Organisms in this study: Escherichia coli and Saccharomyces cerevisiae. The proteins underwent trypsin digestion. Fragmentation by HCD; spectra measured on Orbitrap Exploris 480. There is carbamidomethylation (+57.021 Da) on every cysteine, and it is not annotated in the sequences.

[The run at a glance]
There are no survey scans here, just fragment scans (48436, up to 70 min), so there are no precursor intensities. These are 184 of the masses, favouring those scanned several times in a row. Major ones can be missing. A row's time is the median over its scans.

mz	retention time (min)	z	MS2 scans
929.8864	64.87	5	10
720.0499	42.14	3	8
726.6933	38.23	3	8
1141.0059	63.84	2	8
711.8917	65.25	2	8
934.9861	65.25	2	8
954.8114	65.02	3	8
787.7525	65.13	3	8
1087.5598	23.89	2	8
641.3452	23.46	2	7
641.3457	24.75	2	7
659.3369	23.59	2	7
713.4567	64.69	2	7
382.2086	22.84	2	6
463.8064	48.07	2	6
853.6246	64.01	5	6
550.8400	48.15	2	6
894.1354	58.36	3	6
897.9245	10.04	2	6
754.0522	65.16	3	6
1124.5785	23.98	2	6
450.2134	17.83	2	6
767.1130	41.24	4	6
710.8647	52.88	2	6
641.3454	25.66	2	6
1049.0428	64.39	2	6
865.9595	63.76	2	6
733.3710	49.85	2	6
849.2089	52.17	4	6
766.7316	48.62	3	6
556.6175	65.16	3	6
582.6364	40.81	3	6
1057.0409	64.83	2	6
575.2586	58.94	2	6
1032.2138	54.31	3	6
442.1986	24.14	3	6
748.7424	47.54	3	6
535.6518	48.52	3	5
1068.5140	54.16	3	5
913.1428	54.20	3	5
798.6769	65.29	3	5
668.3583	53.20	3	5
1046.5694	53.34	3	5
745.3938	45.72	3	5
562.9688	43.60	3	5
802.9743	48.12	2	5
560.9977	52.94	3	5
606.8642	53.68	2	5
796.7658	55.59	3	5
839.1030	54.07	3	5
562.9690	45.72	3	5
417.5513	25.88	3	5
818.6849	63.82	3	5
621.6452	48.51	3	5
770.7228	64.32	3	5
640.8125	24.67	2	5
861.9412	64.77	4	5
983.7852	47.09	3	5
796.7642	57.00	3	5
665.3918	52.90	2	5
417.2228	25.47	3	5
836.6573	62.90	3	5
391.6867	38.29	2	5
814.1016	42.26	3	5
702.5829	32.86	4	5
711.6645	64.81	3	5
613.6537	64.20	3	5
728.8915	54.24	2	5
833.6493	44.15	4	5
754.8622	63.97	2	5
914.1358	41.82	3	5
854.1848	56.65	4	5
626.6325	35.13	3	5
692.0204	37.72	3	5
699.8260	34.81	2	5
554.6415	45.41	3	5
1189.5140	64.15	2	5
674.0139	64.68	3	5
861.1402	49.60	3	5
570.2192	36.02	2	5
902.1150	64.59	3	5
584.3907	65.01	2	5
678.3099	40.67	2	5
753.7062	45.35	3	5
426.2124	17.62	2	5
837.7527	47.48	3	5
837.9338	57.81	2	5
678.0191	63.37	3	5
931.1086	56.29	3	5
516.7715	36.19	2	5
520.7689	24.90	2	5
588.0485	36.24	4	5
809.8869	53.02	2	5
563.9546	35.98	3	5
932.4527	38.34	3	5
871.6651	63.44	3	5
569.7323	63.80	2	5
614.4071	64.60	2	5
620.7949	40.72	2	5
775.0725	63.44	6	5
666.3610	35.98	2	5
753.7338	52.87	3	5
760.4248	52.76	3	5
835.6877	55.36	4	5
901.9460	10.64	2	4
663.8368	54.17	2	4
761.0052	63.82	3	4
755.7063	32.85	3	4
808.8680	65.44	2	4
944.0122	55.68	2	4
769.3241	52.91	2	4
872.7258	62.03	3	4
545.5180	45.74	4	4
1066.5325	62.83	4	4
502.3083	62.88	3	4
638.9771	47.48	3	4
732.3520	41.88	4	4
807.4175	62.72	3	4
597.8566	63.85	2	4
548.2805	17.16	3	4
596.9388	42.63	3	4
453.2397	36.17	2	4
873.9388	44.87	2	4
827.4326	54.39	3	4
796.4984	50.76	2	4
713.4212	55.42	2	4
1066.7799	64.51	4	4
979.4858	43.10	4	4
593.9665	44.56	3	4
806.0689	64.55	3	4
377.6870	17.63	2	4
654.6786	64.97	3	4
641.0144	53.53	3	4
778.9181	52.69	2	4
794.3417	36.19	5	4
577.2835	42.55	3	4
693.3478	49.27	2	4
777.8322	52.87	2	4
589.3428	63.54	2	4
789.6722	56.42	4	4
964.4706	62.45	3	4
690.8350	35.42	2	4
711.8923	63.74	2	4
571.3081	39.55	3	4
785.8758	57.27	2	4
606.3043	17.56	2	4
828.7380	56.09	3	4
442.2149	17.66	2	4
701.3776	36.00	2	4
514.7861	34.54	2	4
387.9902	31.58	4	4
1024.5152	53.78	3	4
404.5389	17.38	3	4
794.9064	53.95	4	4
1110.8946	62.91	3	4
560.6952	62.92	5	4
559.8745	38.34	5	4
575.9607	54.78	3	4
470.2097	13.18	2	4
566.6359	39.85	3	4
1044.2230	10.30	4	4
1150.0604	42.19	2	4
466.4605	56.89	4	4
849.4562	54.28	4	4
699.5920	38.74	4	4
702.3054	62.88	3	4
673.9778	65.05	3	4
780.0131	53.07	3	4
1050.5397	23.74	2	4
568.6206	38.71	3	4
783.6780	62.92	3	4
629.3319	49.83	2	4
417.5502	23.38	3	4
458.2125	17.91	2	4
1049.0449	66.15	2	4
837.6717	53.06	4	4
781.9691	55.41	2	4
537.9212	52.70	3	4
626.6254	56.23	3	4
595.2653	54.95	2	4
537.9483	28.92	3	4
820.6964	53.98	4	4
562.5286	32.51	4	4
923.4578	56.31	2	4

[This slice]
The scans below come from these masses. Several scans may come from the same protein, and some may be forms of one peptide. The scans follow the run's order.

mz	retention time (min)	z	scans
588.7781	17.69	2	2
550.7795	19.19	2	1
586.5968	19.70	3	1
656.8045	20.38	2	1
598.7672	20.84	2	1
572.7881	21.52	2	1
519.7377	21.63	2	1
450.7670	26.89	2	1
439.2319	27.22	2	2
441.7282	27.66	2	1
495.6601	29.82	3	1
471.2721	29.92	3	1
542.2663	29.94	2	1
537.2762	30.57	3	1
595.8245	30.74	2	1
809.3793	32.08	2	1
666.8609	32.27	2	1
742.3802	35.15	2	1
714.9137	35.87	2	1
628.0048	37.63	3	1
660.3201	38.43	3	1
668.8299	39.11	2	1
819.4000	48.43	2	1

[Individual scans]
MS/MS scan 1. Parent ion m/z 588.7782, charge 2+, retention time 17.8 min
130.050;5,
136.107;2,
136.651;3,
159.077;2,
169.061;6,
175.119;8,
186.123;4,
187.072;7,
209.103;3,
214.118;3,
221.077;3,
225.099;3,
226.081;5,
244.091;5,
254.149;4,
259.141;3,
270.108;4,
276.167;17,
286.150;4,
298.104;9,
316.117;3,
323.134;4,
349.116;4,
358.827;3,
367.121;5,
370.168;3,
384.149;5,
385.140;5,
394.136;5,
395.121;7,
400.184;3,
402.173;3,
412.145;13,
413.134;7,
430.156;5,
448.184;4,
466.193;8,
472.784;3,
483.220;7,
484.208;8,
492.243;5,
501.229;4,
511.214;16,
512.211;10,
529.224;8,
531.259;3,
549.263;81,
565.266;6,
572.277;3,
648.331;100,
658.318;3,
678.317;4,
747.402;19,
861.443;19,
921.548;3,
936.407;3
Best match: EGENVVGSETR
Est. probability: 0.99
Protein: Protein RecA (recA, P0A7G8)
Assignments: 648.33 = y6, 549.26 = y5, 747.40 = y7, 861.44 = y8, 276.17 = y2, 511.21 = b5-18, 412.15 = b4-18, 298.10 = b3-18, 529.22 = b5, 175.12 = y1, 187.07 = b2, 413.13 = b4-17, 169.06 = b2-18, 226.08 = int EN-18, 244.09 = int EN, 430.16 = b4, 492.24 = y4, 501.23 = a5, 186.12 = int NV-28, 400.18 = int GENV, 531.26 = y5-18, 316.12 = b3, 214.12 = int NV, 259.14 = y2-17, 159.08 = a2

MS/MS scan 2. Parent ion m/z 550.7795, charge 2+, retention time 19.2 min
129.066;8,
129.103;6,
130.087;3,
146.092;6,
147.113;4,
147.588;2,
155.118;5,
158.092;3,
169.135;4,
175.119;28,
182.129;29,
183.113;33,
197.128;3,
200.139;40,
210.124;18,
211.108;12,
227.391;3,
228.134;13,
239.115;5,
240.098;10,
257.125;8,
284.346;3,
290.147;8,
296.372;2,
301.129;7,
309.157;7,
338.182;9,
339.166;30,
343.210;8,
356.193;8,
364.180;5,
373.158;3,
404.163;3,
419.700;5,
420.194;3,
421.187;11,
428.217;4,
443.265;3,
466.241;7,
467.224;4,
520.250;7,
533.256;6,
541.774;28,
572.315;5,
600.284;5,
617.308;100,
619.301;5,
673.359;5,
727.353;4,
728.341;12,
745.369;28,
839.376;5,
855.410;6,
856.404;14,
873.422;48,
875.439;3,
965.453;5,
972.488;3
Best match: QVQQPVMDR
Est. probability: 0.99
Protein: Cell division protein FtsZ (ftsZ, P0A9A8)
Assignments: 617.31 = y5, 873.42 = y7, 200.14 = a2, 339.17 = b3-17, 175.12 = y1, 541.77 = parent-18^2, 745.37 = y6, 210.12 = b2-18, 856.40 = y7-17, 228.13 = b2, 728.34 = y6-17, 211.11 = b2-17, 421.19 = y3, 338.18 = b3-18, 257.13 = int QQ, 356.19 = b3, 290.15 = y2, 466.24 = b4-18, 309.16 = y5^2, 520.25 = y4, 855.41 = y7-18, 600.28 = y5-17, 364.18 = y6-18^2, 169.14 = int PV-28, 727.35 = y6-18, 467.22 = b4-17, 428.22 = y7-18^2, 972.49 = y8, 197.13 = int PV, 404.16 = y3-17, 158.09 = y1-17

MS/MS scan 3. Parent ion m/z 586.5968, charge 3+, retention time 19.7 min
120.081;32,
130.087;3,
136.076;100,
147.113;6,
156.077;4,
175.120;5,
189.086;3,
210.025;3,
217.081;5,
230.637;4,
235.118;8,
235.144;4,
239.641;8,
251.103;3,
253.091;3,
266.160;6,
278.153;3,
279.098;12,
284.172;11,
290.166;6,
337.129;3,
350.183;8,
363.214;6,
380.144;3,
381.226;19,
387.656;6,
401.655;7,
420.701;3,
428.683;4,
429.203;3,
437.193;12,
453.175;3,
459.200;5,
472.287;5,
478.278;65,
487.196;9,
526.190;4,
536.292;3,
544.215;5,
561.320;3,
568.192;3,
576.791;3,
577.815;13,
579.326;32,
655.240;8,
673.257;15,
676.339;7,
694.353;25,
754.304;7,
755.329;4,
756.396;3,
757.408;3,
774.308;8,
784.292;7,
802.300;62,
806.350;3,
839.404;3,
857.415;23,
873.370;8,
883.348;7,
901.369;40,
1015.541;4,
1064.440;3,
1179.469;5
Best match: FSDHGEEVYDTPPHK
Est. probability: 0.99
Protein: Phosphoethanolamine transferase EptC (eptC, P0CB39)
Assignments: 136.08 = immonium Y, 478.28 = y4, 802.30 = b7, 901.37 = b8, 120.08 = immonium F, 579.33 = y5, 694.35 = y6, 857.42 = y7, 381.23 = y3, 673.26 = b6, 279.10 = int YD, 284.17 = y2, 487.20 = b4, 239.64 = y4^2, 873.37 = a8, 655.24 = b6-18, 774.31 = a7, 235.12 = int PH, 401.66 = b7^2, 883.35 = b8-18, 676.34 = y6-18, 784.29 = b7-18, 266.16 = y2-18, 363.21 = y3-18, 147.11 = y1, 290.17 = y5^2, 459.20 = a4, 217.08 = int DT, 1179.47 = b10, 544.22 = b5, 189.09 = int DT-28, 561.32 = y5-18, 453.18 = int HGEE, 130.09 = y1-17, 380.14 = int YDT, 251.10 = int YD-28, 1064.44 = b9, 839.40 = y7-18, 420.70 = y7-17^2, 806.35 = b14^2, 337.13 = b6^2, 253.09 = int DH

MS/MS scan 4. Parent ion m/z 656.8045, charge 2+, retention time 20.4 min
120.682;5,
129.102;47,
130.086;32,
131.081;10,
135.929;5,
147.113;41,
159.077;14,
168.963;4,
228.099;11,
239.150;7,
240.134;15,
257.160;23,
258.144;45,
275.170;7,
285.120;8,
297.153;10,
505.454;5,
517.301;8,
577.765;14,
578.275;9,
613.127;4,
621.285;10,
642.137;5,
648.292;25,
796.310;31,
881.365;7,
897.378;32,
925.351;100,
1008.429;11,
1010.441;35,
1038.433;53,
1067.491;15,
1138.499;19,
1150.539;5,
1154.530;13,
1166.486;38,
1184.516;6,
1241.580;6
Best match: ASSGLNEDEIQK with a sodium ion in place of a proton (+21.982 Da); the site is not settled
Est. probability: 0.90
Protein: Chaperone protein DnaK (dnaK, P0A6Z0)
Assignments: 925.35 = b9, 1038.43 = b10, 129.10 = y1-18, 258.14 = y2-17, 147.11 = y1, 1166.49 = b11, 1010.44 = a10, 897.38 = y7, 130.09 = y1-17, 796.31 = b8, 648.29 = parent-17^2, 257.16 = y2-18, 1138.50 = a11, 1067.49 = y9, 577.77 = y10^2, 159.08 = b2, 1154.53 = y10, 228.10 = b3-18, 621.29 = y11^2, 131.08 = a2, 517.30 = y4, 285.12 = b4-18, 275.17 = y2, 1241.58 = y11

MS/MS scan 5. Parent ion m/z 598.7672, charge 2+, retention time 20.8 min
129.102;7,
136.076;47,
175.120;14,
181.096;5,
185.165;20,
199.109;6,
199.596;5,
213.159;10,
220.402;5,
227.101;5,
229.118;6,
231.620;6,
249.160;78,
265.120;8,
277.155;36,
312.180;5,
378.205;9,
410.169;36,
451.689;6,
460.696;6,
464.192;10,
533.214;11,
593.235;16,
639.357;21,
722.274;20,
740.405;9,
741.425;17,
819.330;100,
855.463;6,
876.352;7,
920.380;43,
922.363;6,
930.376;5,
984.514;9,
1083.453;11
Best match: IYTPEECER
Est. probability: 0.99
Protein: Protein Smg (smg, P0A828)
Assignments: 819.33 = y6, 249.16 = a2, 136.08 = immonium Y, 920.38 = y7, 277.16 = b2, 410.17 = y6^2, 722.27 = y5, 593.24 = y4, 175.12 = y1, 533.21 = y8-18^2, 1083.45 = y8, 464.19 = y3, 378.21 = b3, 265.12 = int YT, 460.70 = y7^2, 199.11 = int TP, 451.69 = y7-18^2, 181.10 = int TP-18, 227.10 = int PE

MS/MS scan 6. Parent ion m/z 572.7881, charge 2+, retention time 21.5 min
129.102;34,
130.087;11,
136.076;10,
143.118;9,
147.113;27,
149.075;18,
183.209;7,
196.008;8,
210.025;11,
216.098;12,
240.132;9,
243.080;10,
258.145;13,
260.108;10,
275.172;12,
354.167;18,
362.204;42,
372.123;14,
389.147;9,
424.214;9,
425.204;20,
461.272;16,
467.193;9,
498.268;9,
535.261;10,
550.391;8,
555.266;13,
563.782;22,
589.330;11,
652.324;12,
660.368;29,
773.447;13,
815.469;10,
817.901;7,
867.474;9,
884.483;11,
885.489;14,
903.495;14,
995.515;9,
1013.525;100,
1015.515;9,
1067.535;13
Best match: MQ[Ammonia-loss]ELAQVSQK
Est. probability: 0.75
Protein: Chaperone protein DnaK (dnaK, P0A6Z0), if the peptide is right
Assignments: 1013.53 = y9, 362.20 = y3, 129.10 = y1-18, 660.37 = y6, 147.11 = y1, 563.78 = parent-18^2, 425.20 = int Q[Ammonia-loss]ELA, 354.17 = int Q[Ammonia-loss]EL, 461.27 = y4, 372.12 = b3, 773.45 = y7, 258.15 = y2-17, 275.17 = y2, 216.10 = int SQ, 589.33 = y5, 130.09 = y1-17, 884.48 = y8-18, 243.08 = b2, 995.52 = y9-18, 467.19 = b4-18, 498.27 = y9-18^2

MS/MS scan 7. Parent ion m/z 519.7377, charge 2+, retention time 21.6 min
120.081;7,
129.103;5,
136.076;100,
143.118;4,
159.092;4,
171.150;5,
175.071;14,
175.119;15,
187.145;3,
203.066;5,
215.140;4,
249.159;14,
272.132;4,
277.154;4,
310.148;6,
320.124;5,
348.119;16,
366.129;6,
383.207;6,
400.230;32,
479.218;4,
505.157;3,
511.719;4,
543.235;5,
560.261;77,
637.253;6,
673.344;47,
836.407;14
Best match: unknown

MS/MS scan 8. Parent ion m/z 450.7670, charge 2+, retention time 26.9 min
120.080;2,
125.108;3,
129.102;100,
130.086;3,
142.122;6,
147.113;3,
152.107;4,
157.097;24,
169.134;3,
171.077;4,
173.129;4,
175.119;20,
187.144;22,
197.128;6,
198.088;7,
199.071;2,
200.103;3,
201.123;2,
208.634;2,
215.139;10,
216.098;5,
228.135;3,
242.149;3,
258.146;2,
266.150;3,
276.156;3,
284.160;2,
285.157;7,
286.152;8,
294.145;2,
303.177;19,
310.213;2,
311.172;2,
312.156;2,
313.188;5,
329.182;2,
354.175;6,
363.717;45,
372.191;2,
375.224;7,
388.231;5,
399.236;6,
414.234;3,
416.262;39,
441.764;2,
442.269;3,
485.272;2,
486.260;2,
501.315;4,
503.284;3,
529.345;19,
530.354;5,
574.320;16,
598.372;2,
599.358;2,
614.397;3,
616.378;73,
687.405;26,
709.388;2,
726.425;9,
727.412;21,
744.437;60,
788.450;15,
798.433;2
Best match: GVQSILQR
Est. probability: 0.99
Protein: ATP synthase subunit beta (atpD, P0ABB6)
Assignments: 129.10 = a2, 616.38 = y5, 744.44 = y6, 363.72 = y6-18^2, 416.26 = y3, 157.10 = b2, 727.41 = y6-17, 175.12 = y1, 529.35 = y4, 303.18 = y2, 286.15 = y2-17, 285.16 = b3, 198.09 = int QS-18, 399.24 = y3-17, 354.18 = b4-18, 216.10 = int QS, 173.13 = int SI-28, 242.15 = int LQ, 442.27 = int QSIL, 228.14 = int VQ, 311.17 = int QSI-18, 201.12 = int SI, 372.19 = b4, 485.27 = b5, 329.18 = int QSI, 441.76 = parent-18^2, 598.37 = y5-18, 709.39 = b7-17

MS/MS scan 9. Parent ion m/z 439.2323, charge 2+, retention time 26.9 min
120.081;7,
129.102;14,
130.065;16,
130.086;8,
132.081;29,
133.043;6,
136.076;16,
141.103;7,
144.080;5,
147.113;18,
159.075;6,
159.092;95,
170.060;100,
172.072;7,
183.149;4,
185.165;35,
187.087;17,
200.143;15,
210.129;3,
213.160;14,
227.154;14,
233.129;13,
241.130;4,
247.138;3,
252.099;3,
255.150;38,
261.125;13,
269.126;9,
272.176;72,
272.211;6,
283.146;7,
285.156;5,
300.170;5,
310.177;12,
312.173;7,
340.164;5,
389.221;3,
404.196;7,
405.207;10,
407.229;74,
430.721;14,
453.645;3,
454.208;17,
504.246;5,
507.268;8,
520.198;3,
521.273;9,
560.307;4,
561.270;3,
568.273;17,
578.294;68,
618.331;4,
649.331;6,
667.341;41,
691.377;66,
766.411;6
Best match: WIGNPYK
Est. probability: 0.99
Protein: Phosphoethanolamine transferase EptC (eptC, P0CB39)
Assignments: 159.09 = immonium W, 407.23 = y3, 272.18 = a2, 578.29 = y5, 691.38 = y6, 147.11 = y1, 454.21 = b4-17, 136.08 = immonium Y, 129.10 = y1-18, 430.72 = parent-17^2, 233.13 = int PY-28, 261.13 = int PY, 310.18 = y2, 269.13 = int GNP, 521.27 = y4, 130.09 = y1-17, 172.07 = int GN, 285.16 = int IGN, 300.17 = b2, 504.25 = y4-17, 561.27 = y5-17, 389.22 = y3-18

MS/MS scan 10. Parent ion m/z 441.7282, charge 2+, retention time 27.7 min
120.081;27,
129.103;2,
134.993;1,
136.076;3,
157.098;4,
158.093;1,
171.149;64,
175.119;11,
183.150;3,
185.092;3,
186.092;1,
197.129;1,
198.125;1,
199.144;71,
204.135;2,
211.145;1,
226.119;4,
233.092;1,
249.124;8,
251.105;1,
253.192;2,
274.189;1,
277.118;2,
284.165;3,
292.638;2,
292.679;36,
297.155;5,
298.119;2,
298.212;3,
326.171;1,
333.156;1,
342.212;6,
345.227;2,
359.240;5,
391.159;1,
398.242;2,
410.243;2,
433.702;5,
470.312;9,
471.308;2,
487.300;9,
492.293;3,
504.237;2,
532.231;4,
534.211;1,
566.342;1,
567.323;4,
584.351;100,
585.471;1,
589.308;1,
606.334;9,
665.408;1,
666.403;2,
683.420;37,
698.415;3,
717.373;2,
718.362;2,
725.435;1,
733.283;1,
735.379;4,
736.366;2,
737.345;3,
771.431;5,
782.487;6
Best match: FENFAVR
Est. probability: 0.90
Protein: 33 kDa chaperonin (hslO, P0A6Y7)
Assignments: 120.08 = immonium F, 175.12 = y1, 606.33 = y5, 249.12 = a2, 735.38 = y6, 492.29 = y4, 345.23 = y3, 717.37 = y6-18, 718.36 = y6-17, 277.12 = b2, 158.09 = y1-17, 589.31 = y5-17, 274.19 = y2, 391.16 = b3

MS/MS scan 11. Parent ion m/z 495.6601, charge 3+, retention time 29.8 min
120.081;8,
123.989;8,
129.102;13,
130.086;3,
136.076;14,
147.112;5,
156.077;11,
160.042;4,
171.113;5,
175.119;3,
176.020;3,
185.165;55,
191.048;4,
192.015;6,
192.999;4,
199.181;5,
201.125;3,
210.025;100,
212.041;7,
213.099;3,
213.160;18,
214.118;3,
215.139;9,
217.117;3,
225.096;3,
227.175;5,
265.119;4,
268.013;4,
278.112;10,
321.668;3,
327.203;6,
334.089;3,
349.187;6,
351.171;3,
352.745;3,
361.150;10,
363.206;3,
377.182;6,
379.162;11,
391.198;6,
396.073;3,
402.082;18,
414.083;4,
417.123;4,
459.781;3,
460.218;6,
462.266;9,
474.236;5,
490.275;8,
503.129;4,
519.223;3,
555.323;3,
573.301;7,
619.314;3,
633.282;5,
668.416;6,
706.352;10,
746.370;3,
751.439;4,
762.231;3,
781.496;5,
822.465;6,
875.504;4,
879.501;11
Best match: KLIIVHLLGTHIK
Est. probability: 0.90
Protein: Phosphoethanolamine transferase EptC (eptC, P0CB39)
Assignments: 129.10 = y1-18, 668.42 = y6, 781.50 = y7, 147.11 = y1, 555.32 = y5, 352.75 = b6^2, 459.78 = y8^2, 130.09 = y1-17

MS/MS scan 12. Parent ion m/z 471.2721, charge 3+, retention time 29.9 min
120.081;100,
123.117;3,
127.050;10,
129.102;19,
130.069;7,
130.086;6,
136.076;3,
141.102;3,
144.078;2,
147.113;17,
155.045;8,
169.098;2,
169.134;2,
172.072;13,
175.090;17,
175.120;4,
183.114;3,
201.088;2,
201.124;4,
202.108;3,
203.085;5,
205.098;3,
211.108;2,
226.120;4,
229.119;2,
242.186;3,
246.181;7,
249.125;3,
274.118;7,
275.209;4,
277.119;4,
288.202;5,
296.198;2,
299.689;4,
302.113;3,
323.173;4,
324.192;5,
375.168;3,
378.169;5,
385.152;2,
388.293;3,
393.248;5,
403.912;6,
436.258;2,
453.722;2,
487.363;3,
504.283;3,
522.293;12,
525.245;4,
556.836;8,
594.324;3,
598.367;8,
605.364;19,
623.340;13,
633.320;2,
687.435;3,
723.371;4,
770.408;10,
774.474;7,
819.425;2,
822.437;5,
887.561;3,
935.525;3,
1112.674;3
Best match: MAPPQISAEVLKK
Est. probability: 0.99
Protein: Chaperone protein DnaK (dnaK, P0A6Z0)
Assignments: 129.10 = y1-18, 605.36 = y11^2, 175.09 = a2, 147.11 = y1, 556.84 = y10^2, 774.47 = y7, 130.09 = y1-17, 403.91 = y11^3, 203.09 = b2, 525.25 = b5, 323.17 = int PPQ, 275.21 = y2, 388.29 = y3, 887.56 = y8, 1112.67 = y10, 687.44 = y6, 487.36 = y4, 594.32 = int PPQISA, 436.26 = int PPQI

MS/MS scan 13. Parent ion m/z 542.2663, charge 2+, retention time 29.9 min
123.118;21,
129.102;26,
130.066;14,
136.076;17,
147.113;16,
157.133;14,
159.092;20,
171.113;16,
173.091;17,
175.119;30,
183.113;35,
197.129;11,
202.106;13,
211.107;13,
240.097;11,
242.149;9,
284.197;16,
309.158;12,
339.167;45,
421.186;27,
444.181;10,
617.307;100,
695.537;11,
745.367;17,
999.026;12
Compared with scan 2, this peptide measures about 17.03 Da lighter. Recurring here: scan 2's y1, y3, y5, y5^2 and y6. Moved by the same mass: that scan's b2 to 211.11, b3 to 339.17.
Best match: [Gln->pyro-Glu]-QVQQPVMDR
Est. probability: 0.99
Protein: Cell division protein FtsZ (ftsZ, P0A9A8)
Assignments: 617.31 = y5, 339.17 = b3, 183.11 = a2, 175.12 = y1, 421.19 = y3, 745.37 = y6, 211.11 = b2, 309.16 = y5^2, 197.13 = int PV

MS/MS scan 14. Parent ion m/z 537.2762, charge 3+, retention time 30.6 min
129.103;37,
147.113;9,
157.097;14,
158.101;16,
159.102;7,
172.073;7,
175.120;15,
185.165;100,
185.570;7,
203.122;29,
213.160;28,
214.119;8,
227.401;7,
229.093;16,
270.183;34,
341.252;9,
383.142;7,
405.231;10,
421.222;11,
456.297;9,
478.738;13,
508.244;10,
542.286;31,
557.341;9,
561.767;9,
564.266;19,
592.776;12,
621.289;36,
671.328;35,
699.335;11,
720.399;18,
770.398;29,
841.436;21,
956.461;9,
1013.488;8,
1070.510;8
Best match: VIGVGGGGGN[Deamidated]AVEHMVR
Est. probability: 0.99
Protein: Cell division protein FtsZ (ftsZ, P0A9A8)
Assignments: 185.17 = a2, 129.10 = int GV-28, 621.29 = y13^2, 671.33 = y5, 270.18 = b3, 542.29 = y4, 770.40 = y6, 203.12 = y3^2, 213.16 = b2, 841.44 = y7, 564.27 = y11^2, 229.09 = int GGGG, 175.12 = y1, 157.10 = int GV, 478.74 = y8^2, 592.78 = y12^2, 421.22 = y7^2, 699.34 = y15^2, 405.23 = y3, 956.46 = y8, 214.12 = int GVG, 1070.51 = y10, 1013.49 = y9, 172.07 = int GGG

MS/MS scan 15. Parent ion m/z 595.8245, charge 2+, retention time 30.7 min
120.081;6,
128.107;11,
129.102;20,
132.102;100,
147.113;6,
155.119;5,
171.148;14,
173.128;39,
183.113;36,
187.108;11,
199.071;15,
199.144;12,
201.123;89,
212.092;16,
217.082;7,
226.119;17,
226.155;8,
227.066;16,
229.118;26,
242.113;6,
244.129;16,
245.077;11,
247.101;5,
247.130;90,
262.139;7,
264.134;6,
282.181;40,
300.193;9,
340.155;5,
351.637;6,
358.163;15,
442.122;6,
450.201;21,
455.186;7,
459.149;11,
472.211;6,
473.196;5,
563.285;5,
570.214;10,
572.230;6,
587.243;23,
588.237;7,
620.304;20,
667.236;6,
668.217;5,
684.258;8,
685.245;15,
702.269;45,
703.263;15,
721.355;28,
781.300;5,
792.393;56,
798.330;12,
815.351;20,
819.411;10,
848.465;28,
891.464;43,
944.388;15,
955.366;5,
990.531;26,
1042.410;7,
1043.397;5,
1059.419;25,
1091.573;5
Best match: VTVVATGIGMDK
Est. probability: 0.99
Protein: Cell division protein FtsZ (ftsZ, P0A9A8)
Assignments: 201.12 = b2, 792.39 = y8, 891.46 = y9, 282.18 = b3-18, 173.13 = a2, 183.11 = b2-18, 721.36 = y7, 990.53 = y10, 450.20 = y4, 129.10 = y1-18, 620.30 = y6, 244.13 = y2-18, 300.19 = b3, 262.14 = y2, 147.11 = y1, 563.29 = y5, 1091.57 = y11

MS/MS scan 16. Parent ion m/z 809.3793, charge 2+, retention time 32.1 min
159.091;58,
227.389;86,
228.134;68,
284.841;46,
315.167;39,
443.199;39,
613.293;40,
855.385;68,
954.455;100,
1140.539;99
Best match: LNSYWVNQDSTYK
Est. probability: 0.99
Protein: Large ribosomal subunit protein eL15A (RPL15A, P05748, Saccharomyces cerevisiae) (or a close relative)
Assignments: 954.46 = y8, 1140.54 = y9, 855.39 = y7, 228.13 = b2, 159.09 = immonium W, 613.29 = y5, 315.17 = b3

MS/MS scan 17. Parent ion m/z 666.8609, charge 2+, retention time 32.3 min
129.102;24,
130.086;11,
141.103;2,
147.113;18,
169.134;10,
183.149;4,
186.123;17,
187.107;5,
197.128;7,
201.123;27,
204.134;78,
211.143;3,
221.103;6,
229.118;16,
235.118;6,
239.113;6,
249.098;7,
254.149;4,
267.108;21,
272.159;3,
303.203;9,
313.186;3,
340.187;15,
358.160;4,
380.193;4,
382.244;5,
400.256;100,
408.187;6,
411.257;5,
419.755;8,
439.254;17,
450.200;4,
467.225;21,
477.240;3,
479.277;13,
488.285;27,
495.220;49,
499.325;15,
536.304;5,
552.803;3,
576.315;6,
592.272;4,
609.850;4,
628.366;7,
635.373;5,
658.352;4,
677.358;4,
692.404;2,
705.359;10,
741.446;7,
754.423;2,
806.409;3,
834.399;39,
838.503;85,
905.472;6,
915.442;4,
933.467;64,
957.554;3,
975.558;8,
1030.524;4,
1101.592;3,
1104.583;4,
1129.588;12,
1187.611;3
Best match: DLEHPIEVPVGK
Est. probability: 0.99
Protein: ATP synthase subunit beta (atpD, P0ABB6)
Assignments: 400.26 = y4, 838.50 = y8, 204.13 = y2, 933.47 = b8, 495.22 = b4, 834.40 = b7, 488.29 = y9^2, 201.12 = a2, 129.10 = y1-18, 267.11 = int EH, 467.23 = a4, 147.11 = y1, 186.12 = y2-18, 439.25 = int PIEV, 229.12 = b2, 340.19 = int PIE, 499.33 = y5, 479.28 = y9-18^2, 1129.59 = b10, 130.09 = y1-17, 705.36 = b6, 169.13 = int VP-28, 303.20 = y3, 419.76 = y8^2, 975.56 = y9, 197.13 = int VP, 628.37 = y6, 249.10 = int EH-18, 741.45 = y7, 905.47 = a8, 239.11 = int EH-28, 235.12 = int HP, 187.11 = y2-17, 382.24 = y4-18, 635.37 = int PIEVPV, 536.30 = int PIEVP, 254.15 = int PVG, 183.15 = int PI-28, 1030.52 = b9, 658.35 = parent-17^2, 592.27 = b5, 380.19 = int LEH, 358.16 = b3, 677.36 = a6, 211.14 = int PI, 806.41 = a7, 957.55 = y9-18, 552.80 = y10^2, 1101.59 = a10

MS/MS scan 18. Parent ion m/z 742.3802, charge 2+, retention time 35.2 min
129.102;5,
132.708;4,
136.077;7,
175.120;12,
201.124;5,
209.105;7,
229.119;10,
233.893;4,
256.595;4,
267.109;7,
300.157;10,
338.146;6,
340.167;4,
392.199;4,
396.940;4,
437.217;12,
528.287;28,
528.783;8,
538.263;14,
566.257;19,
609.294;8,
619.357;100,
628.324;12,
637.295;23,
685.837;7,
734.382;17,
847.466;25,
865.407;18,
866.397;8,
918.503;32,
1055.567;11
Best match: IDAEHALDPIYAR
Est. probability: 0.99
Protein: Protein RecA (recA, P0A7G8)
Assignments: 619.36 = y5, 918.50 = y8, 528.29 = y9^2, 847.47 = y7, 637.30 = b6, 566.26 = b5, 865.41 = b8, 734.38 = y6, 538.26 = a5, 175.12 = y1, 437.22 = int HALD, 628.32 = y11^2, 1055.57 = y9, 300.16 = b3, 229.12 = b2, 685.84 = y12^2, 267.11 = int EH, 136.08 = immonium Y, 209.11 = int HA, 338.15 = int AEH, 201.12 = a2, 392.20 = y3-17

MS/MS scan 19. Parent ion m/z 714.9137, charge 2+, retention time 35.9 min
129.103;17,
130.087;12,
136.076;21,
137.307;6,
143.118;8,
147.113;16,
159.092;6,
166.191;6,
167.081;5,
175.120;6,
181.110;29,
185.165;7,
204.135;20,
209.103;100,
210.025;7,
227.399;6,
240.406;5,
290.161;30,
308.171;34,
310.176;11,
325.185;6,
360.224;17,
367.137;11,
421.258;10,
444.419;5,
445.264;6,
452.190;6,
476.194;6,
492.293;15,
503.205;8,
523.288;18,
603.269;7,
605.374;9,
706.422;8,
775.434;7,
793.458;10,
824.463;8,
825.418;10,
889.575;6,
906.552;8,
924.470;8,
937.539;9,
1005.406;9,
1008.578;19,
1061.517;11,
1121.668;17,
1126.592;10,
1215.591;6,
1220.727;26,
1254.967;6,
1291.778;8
Best match: HAVIALTSIYGVGK
Est. probability: 0.99
Protein: Small ribosomal subunit protein uS13 (rpsM, P0A7T1)
Assignments: 209.10 = b2, 308.17 = b3, 290.16 = b3-18, 181.11 = a2, 1220.73 = y12, 136.08 = immonium Y, 204.14 = y2, 1008.58 = y10, 523.29 = y5, 360.22 = y4, 1121.67 = y11, 129.10 = y1-18, 147.11 = y1, 492.29 = b5, 130.09 = y1-17, 421.26 = b4, 793.46 = b8, 937.54 = y9, 605.37 = b6, 906.55 = b9, 1291.78 = y13, 706.42 = b7, 824.46 = y8, 775.43 = b8-18

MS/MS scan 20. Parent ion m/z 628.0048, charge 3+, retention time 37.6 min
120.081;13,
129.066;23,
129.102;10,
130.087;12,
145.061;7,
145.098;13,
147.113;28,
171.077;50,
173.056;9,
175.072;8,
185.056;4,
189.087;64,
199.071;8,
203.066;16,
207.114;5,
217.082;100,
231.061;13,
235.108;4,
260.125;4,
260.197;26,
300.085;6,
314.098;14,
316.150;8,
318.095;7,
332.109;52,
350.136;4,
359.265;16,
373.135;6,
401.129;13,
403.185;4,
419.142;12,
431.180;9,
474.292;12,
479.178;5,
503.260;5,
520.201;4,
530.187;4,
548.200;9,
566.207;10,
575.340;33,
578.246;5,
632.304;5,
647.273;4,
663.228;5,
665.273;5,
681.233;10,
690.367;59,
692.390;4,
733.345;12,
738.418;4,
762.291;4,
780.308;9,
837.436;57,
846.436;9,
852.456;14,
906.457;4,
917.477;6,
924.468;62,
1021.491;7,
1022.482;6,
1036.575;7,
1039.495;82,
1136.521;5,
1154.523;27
Best match: RPELLENLALTEEQAR
Est. probability: 0.90
Protein: tRNA (guanine-N(1)-)-methyltransferase (trmD, P0A875)
Assignments: 690.37 = b12^2, 575.34 = b10^2, 852.46 = b7, 733.35 = y6, 846.44 = y7, 1036.58 = b9, 917.48 = y8, 632.30 = y5, 503.26 = y4, 738.42 = b6

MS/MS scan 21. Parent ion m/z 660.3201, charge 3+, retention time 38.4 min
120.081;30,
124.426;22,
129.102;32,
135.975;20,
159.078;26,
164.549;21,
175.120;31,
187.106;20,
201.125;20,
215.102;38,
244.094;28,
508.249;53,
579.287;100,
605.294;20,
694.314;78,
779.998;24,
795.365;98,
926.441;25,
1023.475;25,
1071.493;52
Best match: VDQDKLEQDLTDAGFER
Est. probability: 0.90
Protein: Protein Smg (smg, P0A828)
Assignments: 579.29 = y5, 795.37 = y7, 694.31 = y6, 508.25 = y4, 1071.49 = b9, 215.10 = b2, 175.12 = y1, 120.08 = immonium F, 244.09 = int DQ, 1023.48 = y9, 187.11 = a2

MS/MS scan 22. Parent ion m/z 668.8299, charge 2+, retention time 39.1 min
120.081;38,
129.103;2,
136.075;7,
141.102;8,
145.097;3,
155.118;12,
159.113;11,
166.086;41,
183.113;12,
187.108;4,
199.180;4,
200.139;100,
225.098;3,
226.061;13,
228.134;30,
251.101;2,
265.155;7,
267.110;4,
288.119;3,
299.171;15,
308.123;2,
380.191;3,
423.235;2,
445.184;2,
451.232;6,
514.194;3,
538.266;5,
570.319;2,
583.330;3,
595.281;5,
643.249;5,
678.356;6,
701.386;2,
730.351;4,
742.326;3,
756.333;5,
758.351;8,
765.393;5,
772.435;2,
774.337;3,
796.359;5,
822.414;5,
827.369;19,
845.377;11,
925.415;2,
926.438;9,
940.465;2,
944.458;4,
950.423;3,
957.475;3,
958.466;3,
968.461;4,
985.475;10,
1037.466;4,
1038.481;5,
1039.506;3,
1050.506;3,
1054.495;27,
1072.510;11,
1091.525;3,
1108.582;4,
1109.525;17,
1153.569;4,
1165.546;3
Best match: NIAIEHSGYSVF
Est. probability: 0.99
Protein: ATP synthase subunit beta (atpD, P0ABB6)
Assignments: 200.14 = a2, 166.09 = y1, 120.08 = immonium F, 228.13 = b2, 1054.50 = b10-18, 1109.53 = y10, 299.17 = b3, 159.11 = int SV-28, 1072.51 = b10, 985.48 = b9, 136.08 = immonium Y, 265.16 = y2, 451.23 = int AIEH, 678.36 = b6, 1038.48 = y9, 765.39 = b7, 822.41 = b8, 796.36 = y7, 187.11 = int SV, 1153.57 = b11-18, 267.11 = int EH, 957.48 = a9, 1091.53 = y10-18, 225.10 = int HS, 380.19 = int IEH, 445.18 = int HSGY, 251.10 = int YS, 308.12 = int SGY

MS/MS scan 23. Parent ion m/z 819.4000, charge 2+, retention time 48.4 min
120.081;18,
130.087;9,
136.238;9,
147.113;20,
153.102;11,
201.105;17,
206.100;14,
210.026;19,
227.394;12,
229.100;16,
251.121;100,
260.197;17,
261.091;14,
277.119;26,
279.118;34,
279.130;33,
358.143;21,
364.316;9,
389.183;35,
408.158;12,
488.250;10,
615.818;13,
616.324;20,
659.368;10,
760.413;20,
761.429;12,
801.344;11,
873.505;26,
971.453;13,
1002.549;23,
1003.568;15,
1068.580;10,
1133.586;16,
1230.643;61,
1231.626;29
Best match: MFEPMELTNDAVIK
Est. probability: 0.99
Protein: Cell division protein FtsZ (ftsZ, P0A9A8)
Assignments: 251.12 = a2, 1230.64 = y11, 279.12 = b2, 277.12 = int FE, 873.51 = y8, 1002.55 = y9, 358.14 = int EPM, 616.32 = y11^2 iso1, 760.41 = y7, 147.11 = y1, 120.08 = immonium F, 260.20 = y2, 201.11 = int PM-28, 229.10 = int PM, 1133.59 = y10, 261.09 = int ME, 615.82 = y11^2, 408.16 = b3, 659.37 = y6, 130.09 = y1-17

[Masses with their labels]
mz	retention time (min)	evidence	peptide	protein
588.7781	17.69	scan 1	EGENVVGSETR	recA
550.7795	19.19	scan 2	QVQQPVMDR	ftsZ
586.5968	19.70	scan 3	FSDHGEEVYDTPPHK	eptC
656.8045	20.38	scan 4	ASSGLNEDEIQK with a sodium ion in place of a proton (+21.982 Da); the site is not settled	dnaK
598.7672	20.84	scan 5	IYTPEECER	smg
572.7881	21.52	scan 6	MQ[Ammonia-loss]ELAQVSQK (uncertain)	dnaK, if the peptide is right
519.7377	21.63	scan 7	unknown	-
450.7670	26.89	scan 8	GVQSILQR	atpD
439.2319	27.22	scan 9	WIGNPYK	eptC
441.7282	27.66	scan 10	FENFAVR	hslO
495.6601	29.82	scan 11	KLIIVHLLGTHIK	eptC
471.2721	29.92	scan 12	MAPPQISAEVLKK	dnaK
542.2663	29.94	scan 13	[Gln->pyro-Glu]-QVQQPVMDR	ftsZ
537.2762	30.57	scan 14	VIGVGGGGGN[Deamidated]AVEHMVR	ftsZ
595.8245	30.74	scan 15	VTVVATGIGMDK	ftsZ
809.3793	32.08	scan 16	LNSYWVNQDSTYK	RPL15A (or a close relative)
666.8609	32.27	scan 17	DLEHPIEVPVGK	atpD
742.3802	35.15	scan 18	IDAEHALDPIYAR	recA
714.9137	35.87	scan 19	HAVIALTSIYGVGK	rpsM
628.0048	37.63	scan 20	RPELLENLALTEEQAR	trmD
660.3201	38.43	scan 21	VDQDKLEQDLTDAGFER	smg
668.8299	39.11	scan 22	NIAIEHSGYSVF	atpD
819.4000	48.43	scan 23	MFEPMELTNDAVIK	ftsZ

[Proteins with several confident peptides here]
- Scans 1 and 18: 2 peptides of Protein RecA (recA, P0A7G8). These scans cover residues 94-106 and 234-244 of its 353 residues.
- Scans 2, 13, 14, 15 and 23: 4 peptides of Cell division protein FtsZ (ftsZ, P0A9A8). These scans cover residues 1-31, 308-319 and 330-338 of its 383 residues.
- Scans 3, 9 and 11: 3 peptides of Phosphoethanolamine transferase EptC (eptC, P0CB39). These scans cover residues 383-395, 459-473 and 552-558 of its 577 residues.
- Scans 4 and 12: 2 peptides of Chaperone protein DnaK (dnaK, P0A6Z0). These scans cover residues 110-122 and 503-514 of its 638 residues. Scan 6 may belong here too.
- Scans 5 and 21: 2 peptides of Protein Smg (smg, P0A828). These scans cover residues 21-37 and 72-80 of its 157 residues.
- Scans 8, 17 and 22: 3 peptides of ATP synthase subunit beta (atpD, P0ABB6). These scans cover residues 71-82, 166-177 and 360-367 of its 460 residues.